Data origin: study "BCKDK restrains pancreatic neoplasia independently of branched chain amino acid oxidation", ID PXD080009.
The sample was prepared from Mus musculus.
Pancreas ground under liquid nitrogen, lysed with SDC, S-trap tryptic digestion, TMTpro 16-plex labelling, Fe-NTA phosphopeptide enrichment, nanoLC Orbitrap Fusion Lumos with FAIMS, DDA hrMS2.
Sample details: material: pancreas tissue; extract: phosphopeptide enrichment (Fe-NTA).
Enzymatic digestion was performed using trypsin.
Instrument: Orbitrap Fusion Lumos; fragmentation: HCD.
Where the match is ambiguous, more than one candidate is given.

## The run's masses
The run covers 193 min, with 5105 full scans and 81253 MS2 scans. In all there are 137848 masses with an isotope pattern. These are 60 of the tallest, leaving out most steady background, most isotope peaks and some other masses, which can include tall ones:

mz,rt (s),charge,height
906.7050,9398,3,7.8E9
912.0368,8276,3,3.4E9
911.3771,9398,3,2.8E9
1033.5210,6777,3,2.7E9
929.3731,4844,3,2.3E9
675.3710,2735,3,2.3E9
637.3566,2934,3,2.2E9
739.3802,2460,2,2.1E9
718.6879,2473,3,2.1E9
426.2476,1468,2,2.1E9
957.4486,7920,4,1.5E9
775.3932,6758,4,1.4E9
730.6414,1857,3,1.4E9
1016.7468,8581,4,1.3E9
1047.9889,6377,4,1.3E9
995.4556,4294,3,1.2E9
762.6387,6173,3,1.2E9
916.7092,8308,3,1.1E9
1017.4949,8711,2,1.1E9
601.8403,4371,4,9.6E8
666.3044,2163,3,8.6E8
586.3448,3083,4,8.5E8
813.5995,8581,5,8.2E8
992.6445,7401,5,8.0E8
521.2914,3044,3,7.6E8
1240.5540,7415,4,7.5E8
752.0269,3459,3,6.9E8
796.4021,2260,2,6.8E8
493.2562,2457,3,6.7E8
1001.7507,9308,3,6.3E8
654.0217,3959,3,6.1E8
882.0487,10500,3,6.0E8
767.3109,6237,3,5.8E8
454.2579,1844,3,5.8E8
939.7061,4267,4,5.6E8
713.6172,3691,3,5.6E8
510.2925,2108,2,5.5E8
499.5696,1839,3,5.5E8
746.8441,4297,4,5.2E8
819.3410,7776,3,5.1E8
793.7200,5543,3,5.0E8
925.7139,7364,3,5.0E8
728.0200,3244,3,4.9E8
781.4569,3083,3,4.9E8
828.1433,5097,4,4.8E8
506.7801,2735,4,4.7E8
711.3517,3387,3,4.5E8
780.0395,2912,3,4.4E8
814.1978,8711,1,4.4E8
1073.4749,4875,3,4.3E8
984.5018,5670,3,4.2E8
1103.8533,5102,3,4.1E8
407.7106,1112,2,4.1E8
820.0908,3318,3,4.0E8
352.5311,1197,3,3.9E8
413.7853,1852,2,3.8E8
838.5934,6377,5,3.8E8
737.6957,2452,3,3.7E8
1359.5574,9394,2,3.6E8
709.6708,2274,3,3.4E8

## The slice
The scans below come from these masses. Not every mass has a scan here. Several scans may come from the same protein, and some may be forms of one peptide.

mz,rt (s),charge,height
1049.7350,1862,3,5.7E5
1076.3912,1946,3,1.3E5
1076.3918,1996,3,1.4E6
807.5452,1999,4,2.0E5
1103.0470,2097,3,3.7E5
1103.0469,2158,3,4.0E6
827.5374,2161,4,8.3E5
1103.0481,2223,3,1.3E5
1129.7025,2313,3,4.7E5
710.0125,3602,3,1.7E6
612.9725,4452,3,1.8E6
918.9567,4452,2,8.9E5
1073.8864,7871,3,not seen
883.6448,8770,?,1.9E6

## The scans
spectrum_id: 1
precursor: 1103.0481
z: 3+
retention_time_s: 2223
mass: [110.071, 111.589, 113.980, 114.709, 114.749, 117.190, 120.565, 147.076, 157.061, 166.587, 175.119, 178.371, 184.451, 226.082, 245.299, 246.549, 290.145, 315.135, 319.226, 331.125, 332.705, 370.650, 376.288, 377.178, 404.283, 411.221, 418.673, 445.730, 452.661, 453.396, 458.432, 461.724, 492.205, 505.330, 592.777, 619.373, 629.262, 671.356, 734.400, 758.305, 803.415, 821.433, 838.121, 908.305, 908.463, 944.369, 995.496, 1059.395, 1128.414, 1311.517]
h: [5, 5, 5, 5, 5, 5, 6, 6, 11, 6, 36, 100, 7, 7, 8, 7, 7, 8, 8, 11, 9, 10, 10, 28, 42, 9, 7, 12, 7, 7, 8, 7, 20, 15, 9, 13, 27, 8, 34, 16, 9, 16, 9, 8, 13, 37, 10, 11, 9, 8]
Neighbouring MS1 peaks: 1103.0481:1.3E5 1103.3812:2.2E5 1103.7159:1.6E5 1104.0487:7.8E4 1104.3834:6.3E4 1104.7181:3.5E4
Likeliest peptide: (tmtpro)-VTNDSSSSS(ph)S(ph)SSSSDSDS(ph)DGEEHDSDR
Reliability: very weak
Next best: (tmtpro)-VTNDSSSS(ph)S(ph)SSSSSDSDS(ph)DGEEHDSDR (very weak); (tmtpro)-VTNDSSSS(ph)SS(ph)SSSSDSDS(ph)DGEEHDSDR (very weak)
Same sequence; the site is what is uncertain.
Peak labels (first sequence):
110.071 → H immonium
175.119 → y1
290.145 → y2
315.135 → y5(2+)
331.125 → internal TND
370.650 → y6-18(2+)
376.288 → a1
377.178 → y3
404.283 → b1
492.205 → y4
505.330 → b2
619.373 → b3
629.262 → y5
734.400 → b4
758.305 → y6
803.415 → b5-18
821.433 → b5
908.463 → b6
944.369 → y8
995.496 → b7
1059.395 → y9
1128.414 → y10-98

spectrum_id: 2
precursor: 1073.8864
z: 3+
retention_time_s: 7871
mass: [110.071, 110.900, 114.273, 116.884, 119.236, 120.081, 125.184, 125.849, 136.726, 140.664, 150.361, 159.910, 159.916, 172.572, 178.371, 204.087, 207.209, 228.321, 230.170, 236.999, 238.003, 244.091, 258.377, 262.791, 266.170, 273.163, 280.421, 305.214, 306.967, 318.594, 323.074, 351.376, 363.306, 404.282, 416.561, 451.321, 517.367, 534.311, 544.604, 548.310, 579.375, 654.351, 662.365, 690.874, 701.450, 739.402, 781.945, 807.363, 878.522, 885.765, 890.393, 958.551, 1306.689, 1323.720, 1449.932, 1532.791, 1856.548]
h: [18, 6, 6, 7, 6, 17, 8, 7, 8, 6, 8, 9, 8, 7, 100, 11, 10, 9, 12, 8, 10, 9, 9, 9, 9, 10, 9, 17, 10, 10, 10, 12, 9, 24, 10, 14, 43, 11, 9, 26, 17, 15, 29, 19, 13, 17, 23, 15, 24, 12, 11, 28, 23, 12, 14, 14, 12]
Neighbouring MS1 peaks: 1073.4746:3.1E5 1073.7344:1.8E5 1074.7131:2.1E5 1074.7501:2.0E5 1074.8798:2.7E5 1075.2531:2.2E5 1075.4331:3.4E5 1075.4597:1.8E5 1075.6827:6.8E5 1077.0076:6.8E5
Likeliest peptide: (tmtpro)-VIPSQEHLDGPLPEPFS(ph)NGEIQK(tmtpro)
Reliability: very strong
Peak labels:
110.071 → H immonium
120.081 → F immonium
305.214 → tag ion
404.282 → b1
451.321 → y1
517.367 → b2
548.310 → b7(2+)
579.375 → y2
662.365 → b9(2+)
690.874 → b10(2+)
701.450 → b4
739.402 → b11(2+)
878.522 → y5
958.551 → b6
1306.689 → b9-17
1323.720 → b9

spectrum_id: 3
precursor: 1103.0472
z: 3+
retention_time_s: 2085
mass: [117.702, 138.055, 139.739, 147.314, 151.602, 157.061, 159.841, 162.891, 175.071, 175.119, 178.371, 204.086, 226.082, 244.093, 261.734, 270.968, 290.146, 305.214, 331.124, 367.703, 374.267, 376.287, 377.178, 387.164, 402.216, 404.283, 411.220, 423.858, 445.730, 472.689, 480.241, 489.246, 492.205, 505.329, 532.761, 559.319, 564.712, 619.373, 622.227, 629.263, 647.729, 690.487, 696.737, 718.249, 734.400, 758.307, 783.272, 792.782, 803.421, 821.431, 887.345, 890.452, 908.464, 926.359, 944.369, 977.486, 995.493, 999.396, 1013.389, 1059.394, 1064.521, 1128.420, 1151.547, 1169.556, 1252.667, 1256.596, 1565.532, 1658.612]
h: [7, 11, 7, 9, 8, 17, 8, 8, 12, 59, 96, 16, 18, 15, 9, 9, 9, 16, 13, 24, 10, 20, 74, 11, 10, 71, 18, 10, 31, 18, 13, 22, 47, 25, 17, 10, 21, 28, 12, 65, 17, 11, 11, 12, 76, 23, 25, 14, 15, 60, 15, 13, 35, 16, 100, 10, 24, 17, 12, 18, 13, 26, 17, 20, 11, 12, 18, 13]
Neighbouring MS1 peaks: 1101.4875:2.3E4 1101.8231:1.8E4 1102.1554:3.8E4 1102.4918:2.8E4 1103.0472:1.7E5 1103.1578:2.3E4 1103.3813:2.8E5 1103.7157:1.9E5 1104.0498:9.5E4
Likeliest peptide: (tmtpro)-VTNDSSSSSSSS(ph)S(ph)SDSDS(ph)DGEEHDSDR
Reliability: very weak
Next best: (tmtpro)-VTNDSSSSSSS(ph)S(ph)SSDSDS(ph)DGEEHDSDR (very weak); (tmtpro)-VTNDSSSSSSS(ph)SS(ph)SDSDS(ph)DGEEHDSDR (very weak)
Same sequence; the site is what is uncertain.
Peak labels (first sequence):
157.061 → internal SS-18
175.071 → internal SS
175.119 → y1
290.146 → y2
305.214 → tag ion
331.124 → internal TND
376.287 → a1
377.178 → y3
404.283 → b1
472.689 → y8(2+)
492.205 → y4
505.329 → b2
564.712 → y10-98(2+)
619.373 → b3
622.227 → y11-98(2+)
629.263 → y5
734.400 → b4
758.307 → y6
803.421 → b5-18
821.431 → b5
887.345 → y7
890.452 → b6-18
908.464 → b6
926.359 → y8-18
944.369 → y8
977.486 → b7-18
995.493 → b7
1059.394 → y9
1064.521 → b8-18
1128.420 → y10-98
1151.547 → b9-18
1169.556 → b9
1256.596 → b10

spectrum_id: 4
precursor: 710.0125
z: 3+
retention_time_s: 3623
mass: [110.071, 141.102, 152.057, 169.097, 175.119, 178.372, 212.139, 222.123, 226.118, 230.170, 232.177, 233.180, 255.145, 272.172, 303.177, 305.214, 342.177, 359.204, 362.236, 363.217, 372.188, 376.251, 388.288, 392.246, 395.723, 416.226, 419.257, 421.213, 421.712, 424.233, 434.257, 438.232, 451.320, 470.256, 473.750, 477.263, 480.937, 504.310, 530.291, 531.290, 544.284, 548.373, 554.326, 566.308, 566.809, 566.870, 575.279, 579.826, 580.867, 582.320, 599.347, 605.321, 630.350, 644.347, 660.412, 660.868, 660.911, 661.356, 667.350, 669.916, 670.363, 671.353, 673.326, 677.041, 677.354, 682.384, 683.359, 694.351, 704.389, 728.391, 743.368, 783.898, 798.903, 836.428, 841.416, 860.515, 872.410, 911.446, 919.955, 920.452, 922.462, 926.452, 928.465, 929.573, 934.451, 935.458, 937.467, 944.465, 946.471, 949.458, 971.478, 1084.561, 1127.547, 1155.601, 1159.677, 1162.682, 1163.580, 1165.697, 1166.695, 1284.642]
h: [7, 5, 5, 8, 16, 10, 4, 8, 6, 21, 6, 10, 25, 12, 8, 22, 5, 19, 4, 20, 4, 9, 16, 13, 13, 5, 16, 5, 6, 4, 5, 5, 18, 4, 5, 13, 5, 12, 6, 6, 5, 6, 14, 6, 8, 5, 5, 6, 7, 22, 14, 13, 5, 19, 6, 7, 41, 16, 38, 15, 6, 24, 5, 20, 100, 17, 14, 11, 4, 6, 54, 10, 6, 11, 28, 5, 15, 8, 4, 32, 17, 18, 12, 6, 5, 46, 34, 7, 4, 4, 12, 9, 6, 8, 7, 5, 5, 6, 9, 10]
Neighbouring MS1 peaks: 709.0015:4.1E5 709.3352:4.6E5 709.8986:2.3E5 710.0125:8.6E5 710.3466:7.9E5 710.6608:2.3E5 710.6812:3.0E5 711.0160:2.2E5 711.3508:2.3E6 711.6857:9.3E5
Likeliest peptide: (tmtpro)-ES(ph)SREALVEPASESPR
Reliability: weak
Next best: (tmtpro)-ESS(ph)REALVEPASESPR (weak)
Same sequence; the site is what is uncertain.
Peak labels (first sequence):
175.119 → y1
255.145 → y2-17
272.172 → y2
305.214 → tag ion
342.177 → y3-17
359.204 → y3
372.188 → y7(2+)
434.257 → b1
438.232 → b5-98(2+)
473.750 → b6-98(2+)
530.291 → b7-98(2+)
575.279 → y5
579.826 → b8-98(2+)
644.347 → b9-98(2+)
677.354 → parent-98(3+)
728.391 → b11-98(2+)
743.368 → y7
798.903 → y15-98(2+)
836.428 → b13-98(2+)
872.410 → y8
928.465 → b15-98(2+)
971.478 → y9
1084.561 → y10
1155.601 → y11
1284.642 → y12

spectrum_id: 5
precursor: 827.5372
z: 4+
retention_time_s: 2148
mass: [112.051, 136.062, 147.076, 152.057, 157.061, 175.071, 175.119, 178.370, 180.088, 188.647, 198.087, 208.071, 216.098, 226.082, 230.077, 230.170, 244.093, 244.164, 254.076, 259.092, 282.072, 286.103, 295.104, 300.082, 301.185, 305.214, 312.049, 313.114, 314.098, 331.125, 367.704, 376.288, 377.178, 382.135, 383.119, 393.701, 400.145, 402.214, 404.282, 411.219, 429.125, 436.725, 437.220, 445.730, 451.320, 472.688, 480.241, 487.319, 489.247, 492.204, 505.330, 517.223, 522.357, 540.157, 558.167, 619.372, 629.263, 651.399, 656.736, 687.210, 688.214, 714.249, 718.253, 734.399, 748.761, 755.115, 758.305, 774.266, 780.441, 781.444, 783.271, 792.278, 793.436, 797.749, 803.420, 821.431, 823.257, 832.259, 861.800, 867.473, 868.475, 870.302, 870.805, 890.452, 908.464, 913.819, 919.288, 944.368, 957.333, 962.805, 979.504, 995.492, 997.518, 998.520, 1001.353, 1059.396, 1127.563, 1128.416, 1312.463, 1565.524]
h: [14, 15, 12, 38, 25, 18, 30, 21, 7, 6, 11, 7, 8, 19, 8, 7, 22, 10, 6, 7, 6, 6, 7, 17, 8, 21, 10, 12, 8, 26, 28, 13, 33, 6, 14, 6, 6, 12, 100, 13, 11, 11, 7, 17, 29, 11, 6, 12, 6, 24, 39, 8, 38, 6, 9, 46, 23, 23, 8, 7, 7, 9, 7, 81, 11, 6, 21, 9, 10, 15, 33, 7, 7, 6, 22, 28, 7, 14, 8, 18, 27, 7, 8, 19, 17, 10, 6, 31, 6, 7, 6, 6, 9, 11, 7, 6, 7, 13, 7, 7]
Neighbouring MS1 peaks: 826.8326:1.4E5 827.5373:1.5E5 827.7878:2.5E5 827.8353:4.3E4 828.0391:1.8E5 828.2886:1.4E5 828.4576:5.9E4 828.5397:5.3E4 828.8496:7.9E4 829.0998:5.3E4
Likeliest peptide: (tmtpro)-VTNDSSSS(ph)S(ph)SSSSSDSDS(ph)DGEEHDSDR
Reliability: very weak
Next best: (tmtpro)-VTNDSSSS(ph)SS(ph)SSSSDSDS(ph)DGEEHDSDR (very weak); (tmtpro)-VTNDSSSSS(ph)S(ph)SSSSDSDS(ph)DGEEHDSDR (very weak); (tmtpro)-VTNDSSSS(ph)S(ph)S(ph)SSSSDSDSDGEEHDSDR (very weak)
Same sequence; the site is what is uncertain.
Peak labels (first sequence):
175.119 → y1
180.088 → y3-18(2+)
305.214 → tag ion
313.114 → internal TND-18
331.125 → internal TND
376.288 → a1
377.178 → y3
382.135 → internal EHD
404.282 → b1
472.688 → y8(2+)
487.319 → b2-18
492.204 → y4
505.330 → b2
619.372 → b3
629.263 → y5
734.399 → b4
758.305 → y6
793.436 → a5
803.420 → b5-18
821.431 → b5
890.452 → b6-18
908.464 → b6
944.368 → y8
995.492 → b7
1059.396 → y9
1128.416 → y10-98
1312.463 → b9-17

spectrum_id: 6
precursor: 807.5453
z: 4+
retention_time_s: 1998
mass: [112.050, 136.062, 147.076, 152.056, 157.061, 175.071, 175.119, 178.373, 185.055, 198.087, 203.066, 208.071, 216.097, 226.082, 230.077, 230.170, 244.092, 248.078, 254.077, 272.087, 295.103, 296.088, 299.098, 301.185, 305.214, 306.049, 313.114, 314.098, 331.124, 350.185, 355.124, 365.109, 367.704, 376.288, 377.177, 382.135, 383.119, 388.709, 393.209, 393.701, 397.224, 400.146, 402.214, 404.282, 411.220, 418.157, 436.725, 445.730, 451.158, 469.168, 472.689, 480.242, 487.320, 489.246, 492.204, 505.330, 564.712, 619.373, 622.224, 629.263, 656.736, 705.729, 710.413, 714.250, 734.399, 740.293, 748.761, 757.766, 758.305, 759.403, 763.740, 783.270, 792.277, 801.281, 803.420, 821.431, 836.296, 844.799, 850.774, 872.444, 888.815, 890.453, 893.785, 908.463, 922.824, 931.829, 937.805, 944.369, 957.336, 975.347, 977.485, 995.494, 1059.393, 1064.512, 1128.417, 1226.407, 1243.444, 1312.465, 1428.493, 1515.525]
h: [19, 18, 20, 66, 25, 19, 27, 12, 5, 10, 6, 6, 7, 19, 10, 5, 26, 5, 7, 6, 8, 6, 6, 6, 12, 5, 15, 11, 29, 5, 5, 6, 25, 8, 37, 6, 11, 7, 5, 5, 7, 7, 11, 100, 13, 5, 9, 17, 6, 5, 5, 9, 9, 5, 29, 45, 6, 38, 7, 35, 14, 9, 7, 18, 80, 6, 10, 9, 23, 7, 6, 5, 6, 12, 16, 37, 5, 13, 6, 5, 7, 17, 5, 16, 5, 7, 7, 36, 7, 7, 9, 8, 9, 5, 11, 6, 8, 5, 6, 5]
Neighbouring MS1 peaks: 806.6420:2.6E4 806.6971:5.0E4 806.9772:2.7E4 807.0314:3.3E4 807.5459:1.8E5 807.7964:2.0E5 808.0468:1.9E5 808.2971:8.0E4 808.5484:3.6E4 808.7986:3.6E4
Likeliest peptide: (tmtpro)-VTNDSSSSSSSSSSDS(ph)DS(ph)DGEEHDSDR
Reliability: strong
Peak labels:
147.076 → internal SS-28
157.061 → internal SS-18
175.071 → internal SS
175.119 → y1
185.055 → internal DS-18
198.087 → internal TN-18
203.066 → internal DS
216.097 → internal TN
230.077 → internal ND
305.214 → tag ion
313.114 → internal TND-18
331.124 → internal TND
376.288 → a1
377.177 → y3
382.135 → internal EHD
404.282 → b1
418.157 → internal TNDS
469.168 → internal EHDS
472.689 → y8(2+)
487.320 → b2-18
492.204 → y4
505.330 → b2
564.712 → y10-98(2+)
619.373 → b3
622.224 → y11-98(2+)
629.263 → y5
705.729 → y12-98(2+)
734.399 → b4
740.293 → y6-18
758.305 → y6
803.420 → b5-18
821.431 → b5
890.453 → b6-18
893.785 → y16-98(2+)
908.463 → b6
944.369 → y8
977.485 → b7-18
995.494 → b7
1059.393 → y9
1064.512 → b8-18
1128.417 → y10-98
1243.444 → y11-98

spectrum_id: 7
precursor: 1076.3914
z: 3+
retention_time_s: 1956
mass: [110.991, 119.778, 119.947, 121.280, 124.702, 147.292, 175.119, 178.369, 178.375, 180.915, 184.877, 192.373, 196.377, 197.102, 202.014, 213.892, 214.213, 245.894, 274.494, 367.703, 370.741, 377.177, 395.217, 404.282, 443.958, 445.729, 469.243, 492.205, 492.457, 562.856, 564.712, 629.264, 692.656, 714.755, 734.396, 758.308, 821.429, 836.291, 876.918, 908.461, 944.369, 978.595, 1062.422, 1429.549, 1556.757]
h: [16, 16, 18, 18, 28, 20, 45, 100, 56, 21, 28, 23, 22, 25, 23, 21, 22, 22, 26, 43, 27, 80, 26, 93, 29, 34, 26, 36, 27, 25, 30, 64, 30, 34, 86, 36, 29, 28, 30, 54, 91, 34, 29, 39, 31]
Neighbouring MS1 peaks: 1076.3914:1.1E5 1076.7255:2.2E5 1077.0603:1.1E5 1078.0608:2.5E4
Likeliest peptide: (tmtpro)-VTNDSSSS(ph)SSSSSSDSDS(ph)DGEEHDSDR
Reliability: very weak
Next best: (tmtpro)-VTNDSSSSSSSSSSDS(ph)DS(ph)DGEEHDSDR (very weak); (tmtpro)-VTNDSSSSS(ph)SSSSSDSDS(ph)DGEEHDSDR (very weak); (tmtpro)-VTNDSSSSSSSSSS(ph)DSDS(ph)DGEEHDSDR (very weak)
Same sequence; the site is what is uncertain.
Peak labels (first sequence):
175.119 → y1
377.177 → y3
404.282 → b1
492.205 → y4
564.712 → y10-98(2+)
629.264 → y5
734.396 → b4
758.308 → y6
821.429 → b5
908.461 → b6
944.369 → y8

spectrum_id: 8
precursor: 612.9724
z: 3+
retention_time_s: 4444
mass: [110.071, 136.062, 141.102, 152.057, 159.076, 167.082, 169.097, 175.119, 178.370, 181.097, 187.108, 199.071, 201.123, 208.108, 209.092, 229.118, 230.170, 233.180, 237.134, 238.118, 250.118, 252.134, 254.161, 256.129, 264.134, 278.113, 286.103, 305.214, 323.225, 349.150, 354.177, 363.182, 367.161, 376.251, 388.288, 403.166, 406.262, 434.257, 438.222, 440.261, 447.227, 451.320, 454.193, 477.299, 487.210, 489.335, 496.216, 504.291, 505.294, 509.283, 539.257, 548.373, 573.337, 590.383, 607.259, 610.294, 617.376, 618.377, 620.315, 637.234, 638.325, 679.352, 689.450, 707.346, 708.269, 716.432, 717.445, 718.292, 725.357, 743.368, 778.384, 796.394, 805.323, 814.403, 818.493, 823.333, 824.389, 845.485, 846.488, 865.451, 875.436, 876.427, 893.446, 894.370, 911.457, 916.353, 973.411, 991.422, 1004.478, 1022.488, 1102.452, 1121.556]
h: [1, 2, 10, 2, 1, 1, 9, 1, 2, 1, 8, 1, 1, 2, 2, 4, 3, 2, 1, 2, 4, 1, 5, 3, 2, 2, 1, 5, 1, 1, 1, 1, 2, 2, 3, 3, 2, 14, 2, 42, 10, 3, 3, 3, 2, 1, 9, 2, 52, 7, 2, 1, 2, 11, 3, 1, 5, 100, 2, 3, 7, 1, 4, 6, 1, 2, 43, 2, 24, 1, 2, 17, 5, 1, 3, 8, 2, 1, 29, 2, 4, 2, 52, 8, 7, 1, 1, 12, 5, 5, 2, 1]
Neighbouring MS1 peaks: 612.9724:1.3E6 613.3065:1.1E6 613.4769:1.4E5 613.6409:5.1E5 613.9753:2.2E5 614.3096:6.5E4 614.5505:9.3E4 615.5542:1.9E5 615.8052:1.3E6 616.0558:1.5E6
Likeliest peptide: (tmtpro)-EALVEPASES(ph)PRPA
Reliability: very strong
Peak labels:
159.076 → internal AS
169.097 → y2-18
187.108 → y2
201.123 → internal VE-28
229.118 → internal VE
238.118 → internal PAS-18
254.161 → internal PR
256.129 → internal PAS
305.214 → tag ion
363.182 → y7-98(2+)
403.166 → y7-18(2+)
406.262 → a1
434.257 → b1
440.261 → y4
447.227 → y9-98(2+)
477.299 → a2
487.210 → y9-18(2+)
496.216 → y9(2+)
505.294 → b2
509.283 → y5-98
590.383 → a3
607.259 → y5
618.377 → b3
638.325 → y6-98
689.450 → a4
717.445 → b4
718.292 → y6-18
725.357 → y7-98
796.394 → y8-98
805.323 → y7-18
818.493 → a5
823.333 → y7
846.488 → b5
893.446 → y9-98
894.370 → y8
973.411 → y9-18
991.422 → y9
1022.488 → y10-98
1102.452 → y10-18
1121.556 → y11-98

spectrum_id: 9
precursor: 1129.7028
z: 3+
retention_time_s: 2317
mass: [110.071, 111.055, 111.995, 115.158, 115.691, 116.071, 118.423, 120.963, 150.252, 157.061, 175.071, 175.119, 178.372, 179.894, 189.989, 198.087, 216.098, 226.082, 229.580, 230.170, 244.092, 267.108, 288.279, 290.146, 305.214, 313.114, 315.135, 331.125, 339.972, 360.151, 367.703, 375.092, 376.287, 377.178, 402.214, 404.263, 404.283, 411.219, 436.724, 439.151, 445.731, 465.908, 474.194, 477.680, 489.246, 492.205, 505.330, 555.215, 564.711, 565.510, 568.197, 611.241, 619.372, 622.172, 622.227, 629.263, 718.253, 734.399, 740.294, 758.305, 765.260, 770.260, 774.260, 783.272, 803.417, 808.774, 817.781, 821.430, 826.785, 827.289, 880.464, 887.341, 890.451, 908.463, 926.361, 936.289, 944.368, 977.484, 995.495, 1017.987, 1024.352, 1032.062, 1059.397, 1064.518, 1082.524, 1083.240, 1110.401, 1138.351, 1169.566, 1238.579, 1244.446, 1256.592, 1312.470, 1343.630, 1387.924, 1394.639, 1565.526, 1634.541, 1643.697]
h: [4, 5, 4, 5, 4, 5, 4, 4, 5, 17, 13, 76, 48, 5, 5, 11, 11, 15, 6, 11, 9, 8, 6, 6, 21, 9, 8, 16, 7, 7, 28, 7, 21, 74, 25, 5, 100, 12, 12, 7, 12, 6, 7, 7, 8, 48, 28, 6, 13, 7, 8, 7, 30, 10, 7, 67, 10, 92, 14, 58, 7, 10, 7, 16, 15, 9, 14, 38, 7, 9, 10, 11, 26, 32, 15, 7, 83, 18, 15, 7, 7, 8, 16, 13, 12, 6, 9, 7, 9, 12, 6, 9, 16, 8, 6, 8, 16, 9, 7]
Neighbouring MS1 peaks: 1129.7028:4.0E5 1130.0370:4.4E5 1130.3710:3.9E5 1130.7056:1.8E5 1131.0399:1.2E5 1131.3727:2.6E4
Likeliest peptide: (tmtpro)-VTNDSSSSSSSS(ph)SS(ph)DS(ph)DS(ph)DGEEHDSDR
Reliability: very weak
Next best: (tmtpro)-VTNDSSSSSSSSS(ph)S(ph)DS(ph)DS(ph)DGEEHDSDR (very weak); (tmtpro)-VTNDSSSSSSSS(ph)S(ph)SDS(ph)DS(ph)DGEEHDSDR (very weak); (tmtpro)-VTNDSSSSSSSS(ph)S(ph)S(ph)DSDS(ph)DGEEHDSDR (very weak)
Same sequence; the site is what is uncertain.
Peak labels (first sequence):
110.071 → H immonium
157.061 → internal SS-18
175.071 → internal SS
175.119 → y1
198.087 → internal TN-18
216.098 → internal TN
267.108 → internal EH
290.146 → y2
305.214 → tag ion
313.114 → internal TND-18
315.135 → y5(2+)
331.125 → internal TND
360.151 → y3-17
376.287 → a1
377.178 → y3
404.283 → b1
474.194 → y4-18
492.205 → y4
505.330 → b2
564.711 → y10-98(2+)
619.372 → b3
622.227 → y11-98(2+)
629.263 → y5
734.399 → b4
740.294 → y6-18
758.305 → y6
803.417 → b5-18
821.430 → b5
880.464 → a6
887.341 → y7
890.451 → b6-18
908.463 → b6
926.361 → y8-18
944.368 → y8
977.484 → b7-18
995.495 → b7
1059.397 → y9
1064.518 → b8-18
1082.524 → b8
1169.566 → b9
1238.579 → b10-18
1256.592 → b10
1343.630 → b11

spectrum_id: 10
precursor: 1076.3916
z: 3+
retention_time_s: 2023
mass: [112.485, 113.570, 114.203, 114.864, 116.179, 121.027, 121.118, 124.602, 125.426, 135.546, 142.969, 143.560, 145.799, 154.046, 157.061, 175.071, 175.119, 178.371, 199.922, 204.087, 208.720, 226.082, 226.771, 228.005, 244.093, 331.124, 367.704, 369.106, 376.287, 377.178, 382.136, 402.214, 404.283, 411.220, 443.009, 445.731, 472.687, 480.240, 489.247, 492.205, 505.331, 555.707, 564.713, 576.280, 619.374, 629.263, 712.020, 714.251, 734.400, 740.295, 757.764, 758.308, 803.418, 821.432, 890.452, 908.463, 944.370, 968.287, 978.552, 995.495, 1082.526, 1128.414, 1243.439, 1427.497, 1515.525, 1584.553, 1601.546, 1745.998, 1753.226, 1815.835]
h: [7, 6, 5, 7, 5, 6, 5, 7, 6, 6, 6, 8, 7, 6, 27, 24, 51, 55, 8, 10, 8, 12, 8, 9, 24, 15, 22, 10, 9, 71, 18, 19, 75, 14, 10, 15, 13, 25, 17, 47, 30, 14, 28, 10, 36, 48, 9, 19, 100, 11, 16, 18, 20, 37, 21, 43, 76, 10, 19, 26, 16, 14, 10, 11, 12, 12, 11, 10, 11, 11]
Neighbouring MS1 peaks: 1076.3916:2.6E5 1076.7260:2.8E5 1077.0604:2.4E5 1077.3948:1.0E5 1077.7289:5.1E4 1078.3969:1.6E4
Likeliest peptide: (tmtpro)-VTNDSSSSSSSSSSDS(ph)DS(ph)DGEEHDSDR
Reliability: very weak
Next best: (tmtpro)-VTNDSSSSS(ph)SSSSSDSDS(ph)DGEEHDSDR (very weak); (tmtpro)-VTNDSSSSSSSSSS(ph)DSDS(ph)DGEEHDSDR (very weak); (tmtpro)-VTNDSSSSSS(ph)SSSSDSDS(ph)DGEEHDSDR (very weak)
Same sequence; the site is what is uncertain.
Peak labels (first sequence):
157.061 → internal SS-18
175.071 → internal SS
175.119 → y1
331.124 → internal TND
376.287 → a1
377.178 → y3
382.136 → internal EHD
404.283 → b1
472.687 → y8(2+)
492.205 → y4
505.331 → b2
564.713 → y10-98(2+)
619.374 → b3
629.263 → y5
734.400 → b4
740.295 → y6-18
758.308 → y6
803.418 → b5-18
821.432 → b5
890.452 → b6-18
908.463 → b6
944.370 → y8
995.495 → b7
1082.526 → b8
1128.414 → y10-98
1243.439 → y11-98

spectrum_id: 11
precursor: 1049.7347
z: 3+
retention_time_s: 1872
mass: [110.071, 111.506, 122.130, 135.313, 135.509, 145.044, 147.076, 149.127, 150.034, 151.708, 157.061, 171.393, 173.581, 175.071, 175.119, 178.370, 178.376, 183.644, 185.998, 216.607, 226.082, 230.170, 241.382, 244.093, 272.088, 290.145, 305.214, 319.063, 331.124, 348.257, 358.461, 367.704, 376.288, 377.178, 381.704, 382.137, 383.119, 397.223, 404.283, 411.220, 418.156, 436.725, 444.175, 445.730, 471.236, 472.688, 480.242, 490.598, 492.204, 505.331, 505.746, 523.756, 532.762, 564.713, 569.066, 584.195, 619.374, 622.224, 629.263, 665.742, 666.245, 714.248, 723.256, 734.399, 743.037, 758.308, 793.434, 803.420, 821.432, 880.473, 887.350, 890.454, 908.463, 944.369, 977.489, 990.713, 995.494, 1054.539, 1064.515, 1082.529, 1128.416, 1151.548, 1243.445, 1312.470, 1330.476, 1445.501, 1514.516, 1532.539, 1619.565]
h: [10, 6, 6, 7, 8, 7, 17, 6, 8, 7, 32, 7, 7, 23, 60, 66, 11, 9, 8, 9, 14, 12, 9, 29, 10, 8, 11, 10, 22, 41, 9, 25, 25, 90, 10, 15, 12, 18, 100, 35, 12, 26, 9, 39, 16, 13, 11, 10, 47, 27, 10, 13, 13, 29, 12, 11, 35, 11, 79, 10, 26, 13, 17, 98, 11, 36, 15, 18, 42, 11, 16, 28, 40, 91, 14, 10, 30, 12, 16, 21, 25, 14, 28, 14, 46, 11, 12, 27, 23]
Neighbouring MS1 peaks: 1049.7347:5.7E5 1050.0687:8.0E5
Against scan 6, this peptide measures about 79.97 Da lighter. The peaks in common include scan 6's b7, y1, y3, y4, y5, y6, y8 and y8(2+).
Likeliest peptide: (tmtpro)-VTNDSSSSSSSSSSDSDS(ph)DGEEHDSDR
Reliability: very strong
Peak labels:
110.071 → H immonium
147.076 → internal SS-28
157.061 → internal SS-18
175.071 → internal SS
175.119 → y1
290.145 → y2
305.214 → tag ion
331.124 → internal TND
376.288 → a1
377.178 → y3
382.137 → internal EHD
404.283 → b1
418.156 → internal TNDS
444.175 → y7(2+)
472.688 → y8(2+)
492.204 → y4
505.331 → b2
564.713 → y10-98(2+)
619.374 → b3
622.224 → y11-98(2+)
629.263 → y5
665.742 → y12-98(2+)
723.256 → y13-98(2+)
734.399 → b4
758.308 → y6
793.434 → a5
803.420 → b5-18
821.432 → b5
880.473 → a6
887.350 → y7
890.454 → b6-18
908.463 → b6
944.369 → y8
977.489 → b7-18
995.494 → b7
1054.539 → a8
1064.515 → b8-18
1082.529 → b8
1128.416 → y10-98
1151.548 → b9-18
1243.445 → y11-98
1330.476 → y12-98
1445.501 → y13-98
1532.539 → y14-98
1619.565 → y15-98

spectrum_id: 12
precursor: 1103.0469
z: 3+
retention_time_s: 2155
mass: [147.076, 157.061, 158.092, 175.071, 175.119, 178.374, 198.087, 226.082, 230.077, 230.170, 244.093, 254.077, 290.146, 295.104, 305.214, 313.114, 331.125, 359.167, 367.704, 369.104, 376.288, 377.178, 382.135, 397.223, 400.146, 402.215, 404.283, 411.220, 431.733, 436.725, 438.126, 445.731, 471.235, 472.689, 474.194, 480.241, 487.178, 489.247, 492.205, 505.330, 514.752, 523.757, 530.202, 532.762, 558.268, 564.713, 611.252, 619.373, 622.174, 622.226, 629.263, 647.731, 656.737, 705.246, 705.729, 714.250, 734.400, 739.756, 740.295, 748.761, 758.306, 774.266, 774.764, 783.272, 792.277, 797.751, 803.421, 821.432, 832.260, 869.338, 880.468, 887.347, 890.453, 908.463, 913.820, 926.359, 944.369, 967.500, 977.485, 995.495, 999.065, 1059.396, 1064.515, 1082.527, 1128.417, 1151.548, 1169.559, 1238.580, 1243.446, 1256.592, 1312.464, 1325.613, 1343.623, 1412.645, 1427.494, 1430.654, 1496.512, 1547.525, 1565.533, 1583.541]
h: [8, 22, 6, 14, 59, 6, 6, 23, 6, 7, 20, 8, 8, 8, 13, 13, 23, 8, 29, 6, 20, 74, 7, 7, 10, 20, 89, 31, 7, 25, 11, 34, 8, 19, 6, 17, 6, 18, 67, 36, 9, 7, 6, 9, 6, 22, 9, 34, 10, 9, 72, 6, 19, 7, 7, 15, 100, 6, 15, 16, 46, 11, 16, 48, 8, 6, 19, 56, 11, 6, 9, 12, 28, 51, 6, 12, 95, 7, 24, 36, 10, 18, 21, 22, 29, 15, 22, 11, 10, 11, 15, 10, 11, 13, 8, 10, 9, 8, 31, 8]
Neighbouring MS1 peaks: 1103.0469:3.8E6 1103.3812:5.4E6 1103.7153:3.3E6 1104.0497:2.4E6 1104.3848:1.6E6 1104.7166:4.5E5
Compared with scan 6, the neutral mass is about 79.97 Da heavier. Shared peaks include that scan's y1, y3, y4, y5, y6, y8, y8(2+) and y9.
Likeliest peptide: (tmtpro)-VTNDSSSSSSSSSS(ph)DS(ph)DS(ph)DGEEHDSDR
Reliability: moderate
Next best: (tmtpro)-VTNDSSSSSSSSS(ph)SDS(ph)DS(ph)DGEEHDSDR (very weak)
Same sequence; the site is what is uncertain.
Peak labels (first sequence):
147.076 → internal SS-28
157.061 → internal SS-18
158.092 → y1-17
175.071 → internal SS
175.119 → y1
230.077 → internal ND
290.146 → y2
305.214 → tag ion
313.114 → internal TND-18
331.125 → internal TND
359.167 → y3-18
376.288 → a1
377.178 → y3
382.135 → internal EHD
404.283 → b1
472.689 → y8(2+)
474.194 → y4-18
492.205 → y4
505.330 → b2
530.202 → y9(2+)
564.713 → y10-98(2+)
611.252 → y5-18
619.373 → b3
622.226 → y11-98(2+)
629.263 → y5
705.729 → y12-98(2+)
734.400 → b4
740.295 → y6-18
758.306 → y6
803.421 → b5-18
821.432 → b5
869.338 → y7-18
880.468 → a6
887.347 → y7
890.453 → b6-18
908.463 → b6
926.359 → y8-18
944.369 → y8
967.500 → a7
977.485 → b7-18
995.495 → b7
1059.396 → y9
1064.515 → b8-18
1082.527 → b8
1128.417 → y10-98
1151.548 → b9-18
1169.559 → b9
1238.580 → b10-18
1243.446 → y11-98
1256.592 → b10
1325.613 → b11-18
1343.623 → b11
1412.645 → b12-18
1430.654 → b12

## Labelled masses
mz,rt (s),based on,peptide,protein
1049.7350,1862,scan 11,(tmtpro)-VTNDSSSSSSSSSSDSDS(ph)DGEEHDSDR,Ndufv3
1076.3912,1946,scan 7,(tmtpro)-VTNDSSSS(ph)SSSSSSDSDS(ph)DGEEHDSDR (only a guess),"Ndufv3, if the peptide is right"
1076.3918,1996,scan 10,(tmtpro)-VTNDSSSSSSSSSSDS(ph)DS(ph)DGEEHDSDR (only a guess),"Ndufv3, if the peptide is right"
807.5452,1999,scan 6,(tmtpro)-VTNDSSSSSSSSSSDS(ph)DS(ph)DGEEHDSDR,Ndufv3
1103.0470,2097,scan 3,(tmtpro)-VTNDSSSSSSSS(ph)S(ph)SDSDS(ph)DGEEHDSDR (site uncertain),Ndufv3
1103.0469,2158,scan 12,(tmtpro)-VTNDSSSSSSSSSS(ph)DS(ph)DS(ph)DGEEHDSDR (site uncertain),Ndufv3
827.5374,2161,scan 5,(tmtpro)-VTNDSSSS(ph)S(ph)SSSSSDSDS(ph)DGEEHDSDR (only a guess),"Ndufv3, if the peptide is right"
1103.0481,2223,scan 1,(tmtpro)-VTNDSSSSS(ph)S(ph)SSSSDSDS(ph)DGEEHDSDR (only a guess),"Ndufv3, if the peptide is right"
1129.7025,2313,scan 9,(tmtpro)-VTNDSSSSSSSS(ph)SS(ph)DS(ph)DS(ph)DGEEHDSDR (site uncertain),Ndufv3
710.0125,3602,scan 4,(tmtpro)-ES(ph)SREALVEPASESPR (site uncertain),Nherf1
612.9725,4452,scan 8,(tmtpro)-EALVEPASES(ph)PRPA,Nherf1
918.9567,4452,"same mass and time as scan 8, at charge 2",(tmtpro)-EALVEPASES(ph)PRPA,Nherf1
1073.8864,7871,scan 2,(tmtpro)-VIPSQEHLDGPLPEPFS(ph)NGEIQK(tmtpro),Nherf1
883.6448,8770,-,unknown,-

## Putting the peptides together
- Scans 2, 4 and 8: 3 peptides of Na(+)/H(+) exchange regulatory cofactor NHE-RF1 (Nherf1, P70441). These scans cover residues 239-279 of its 355 residues.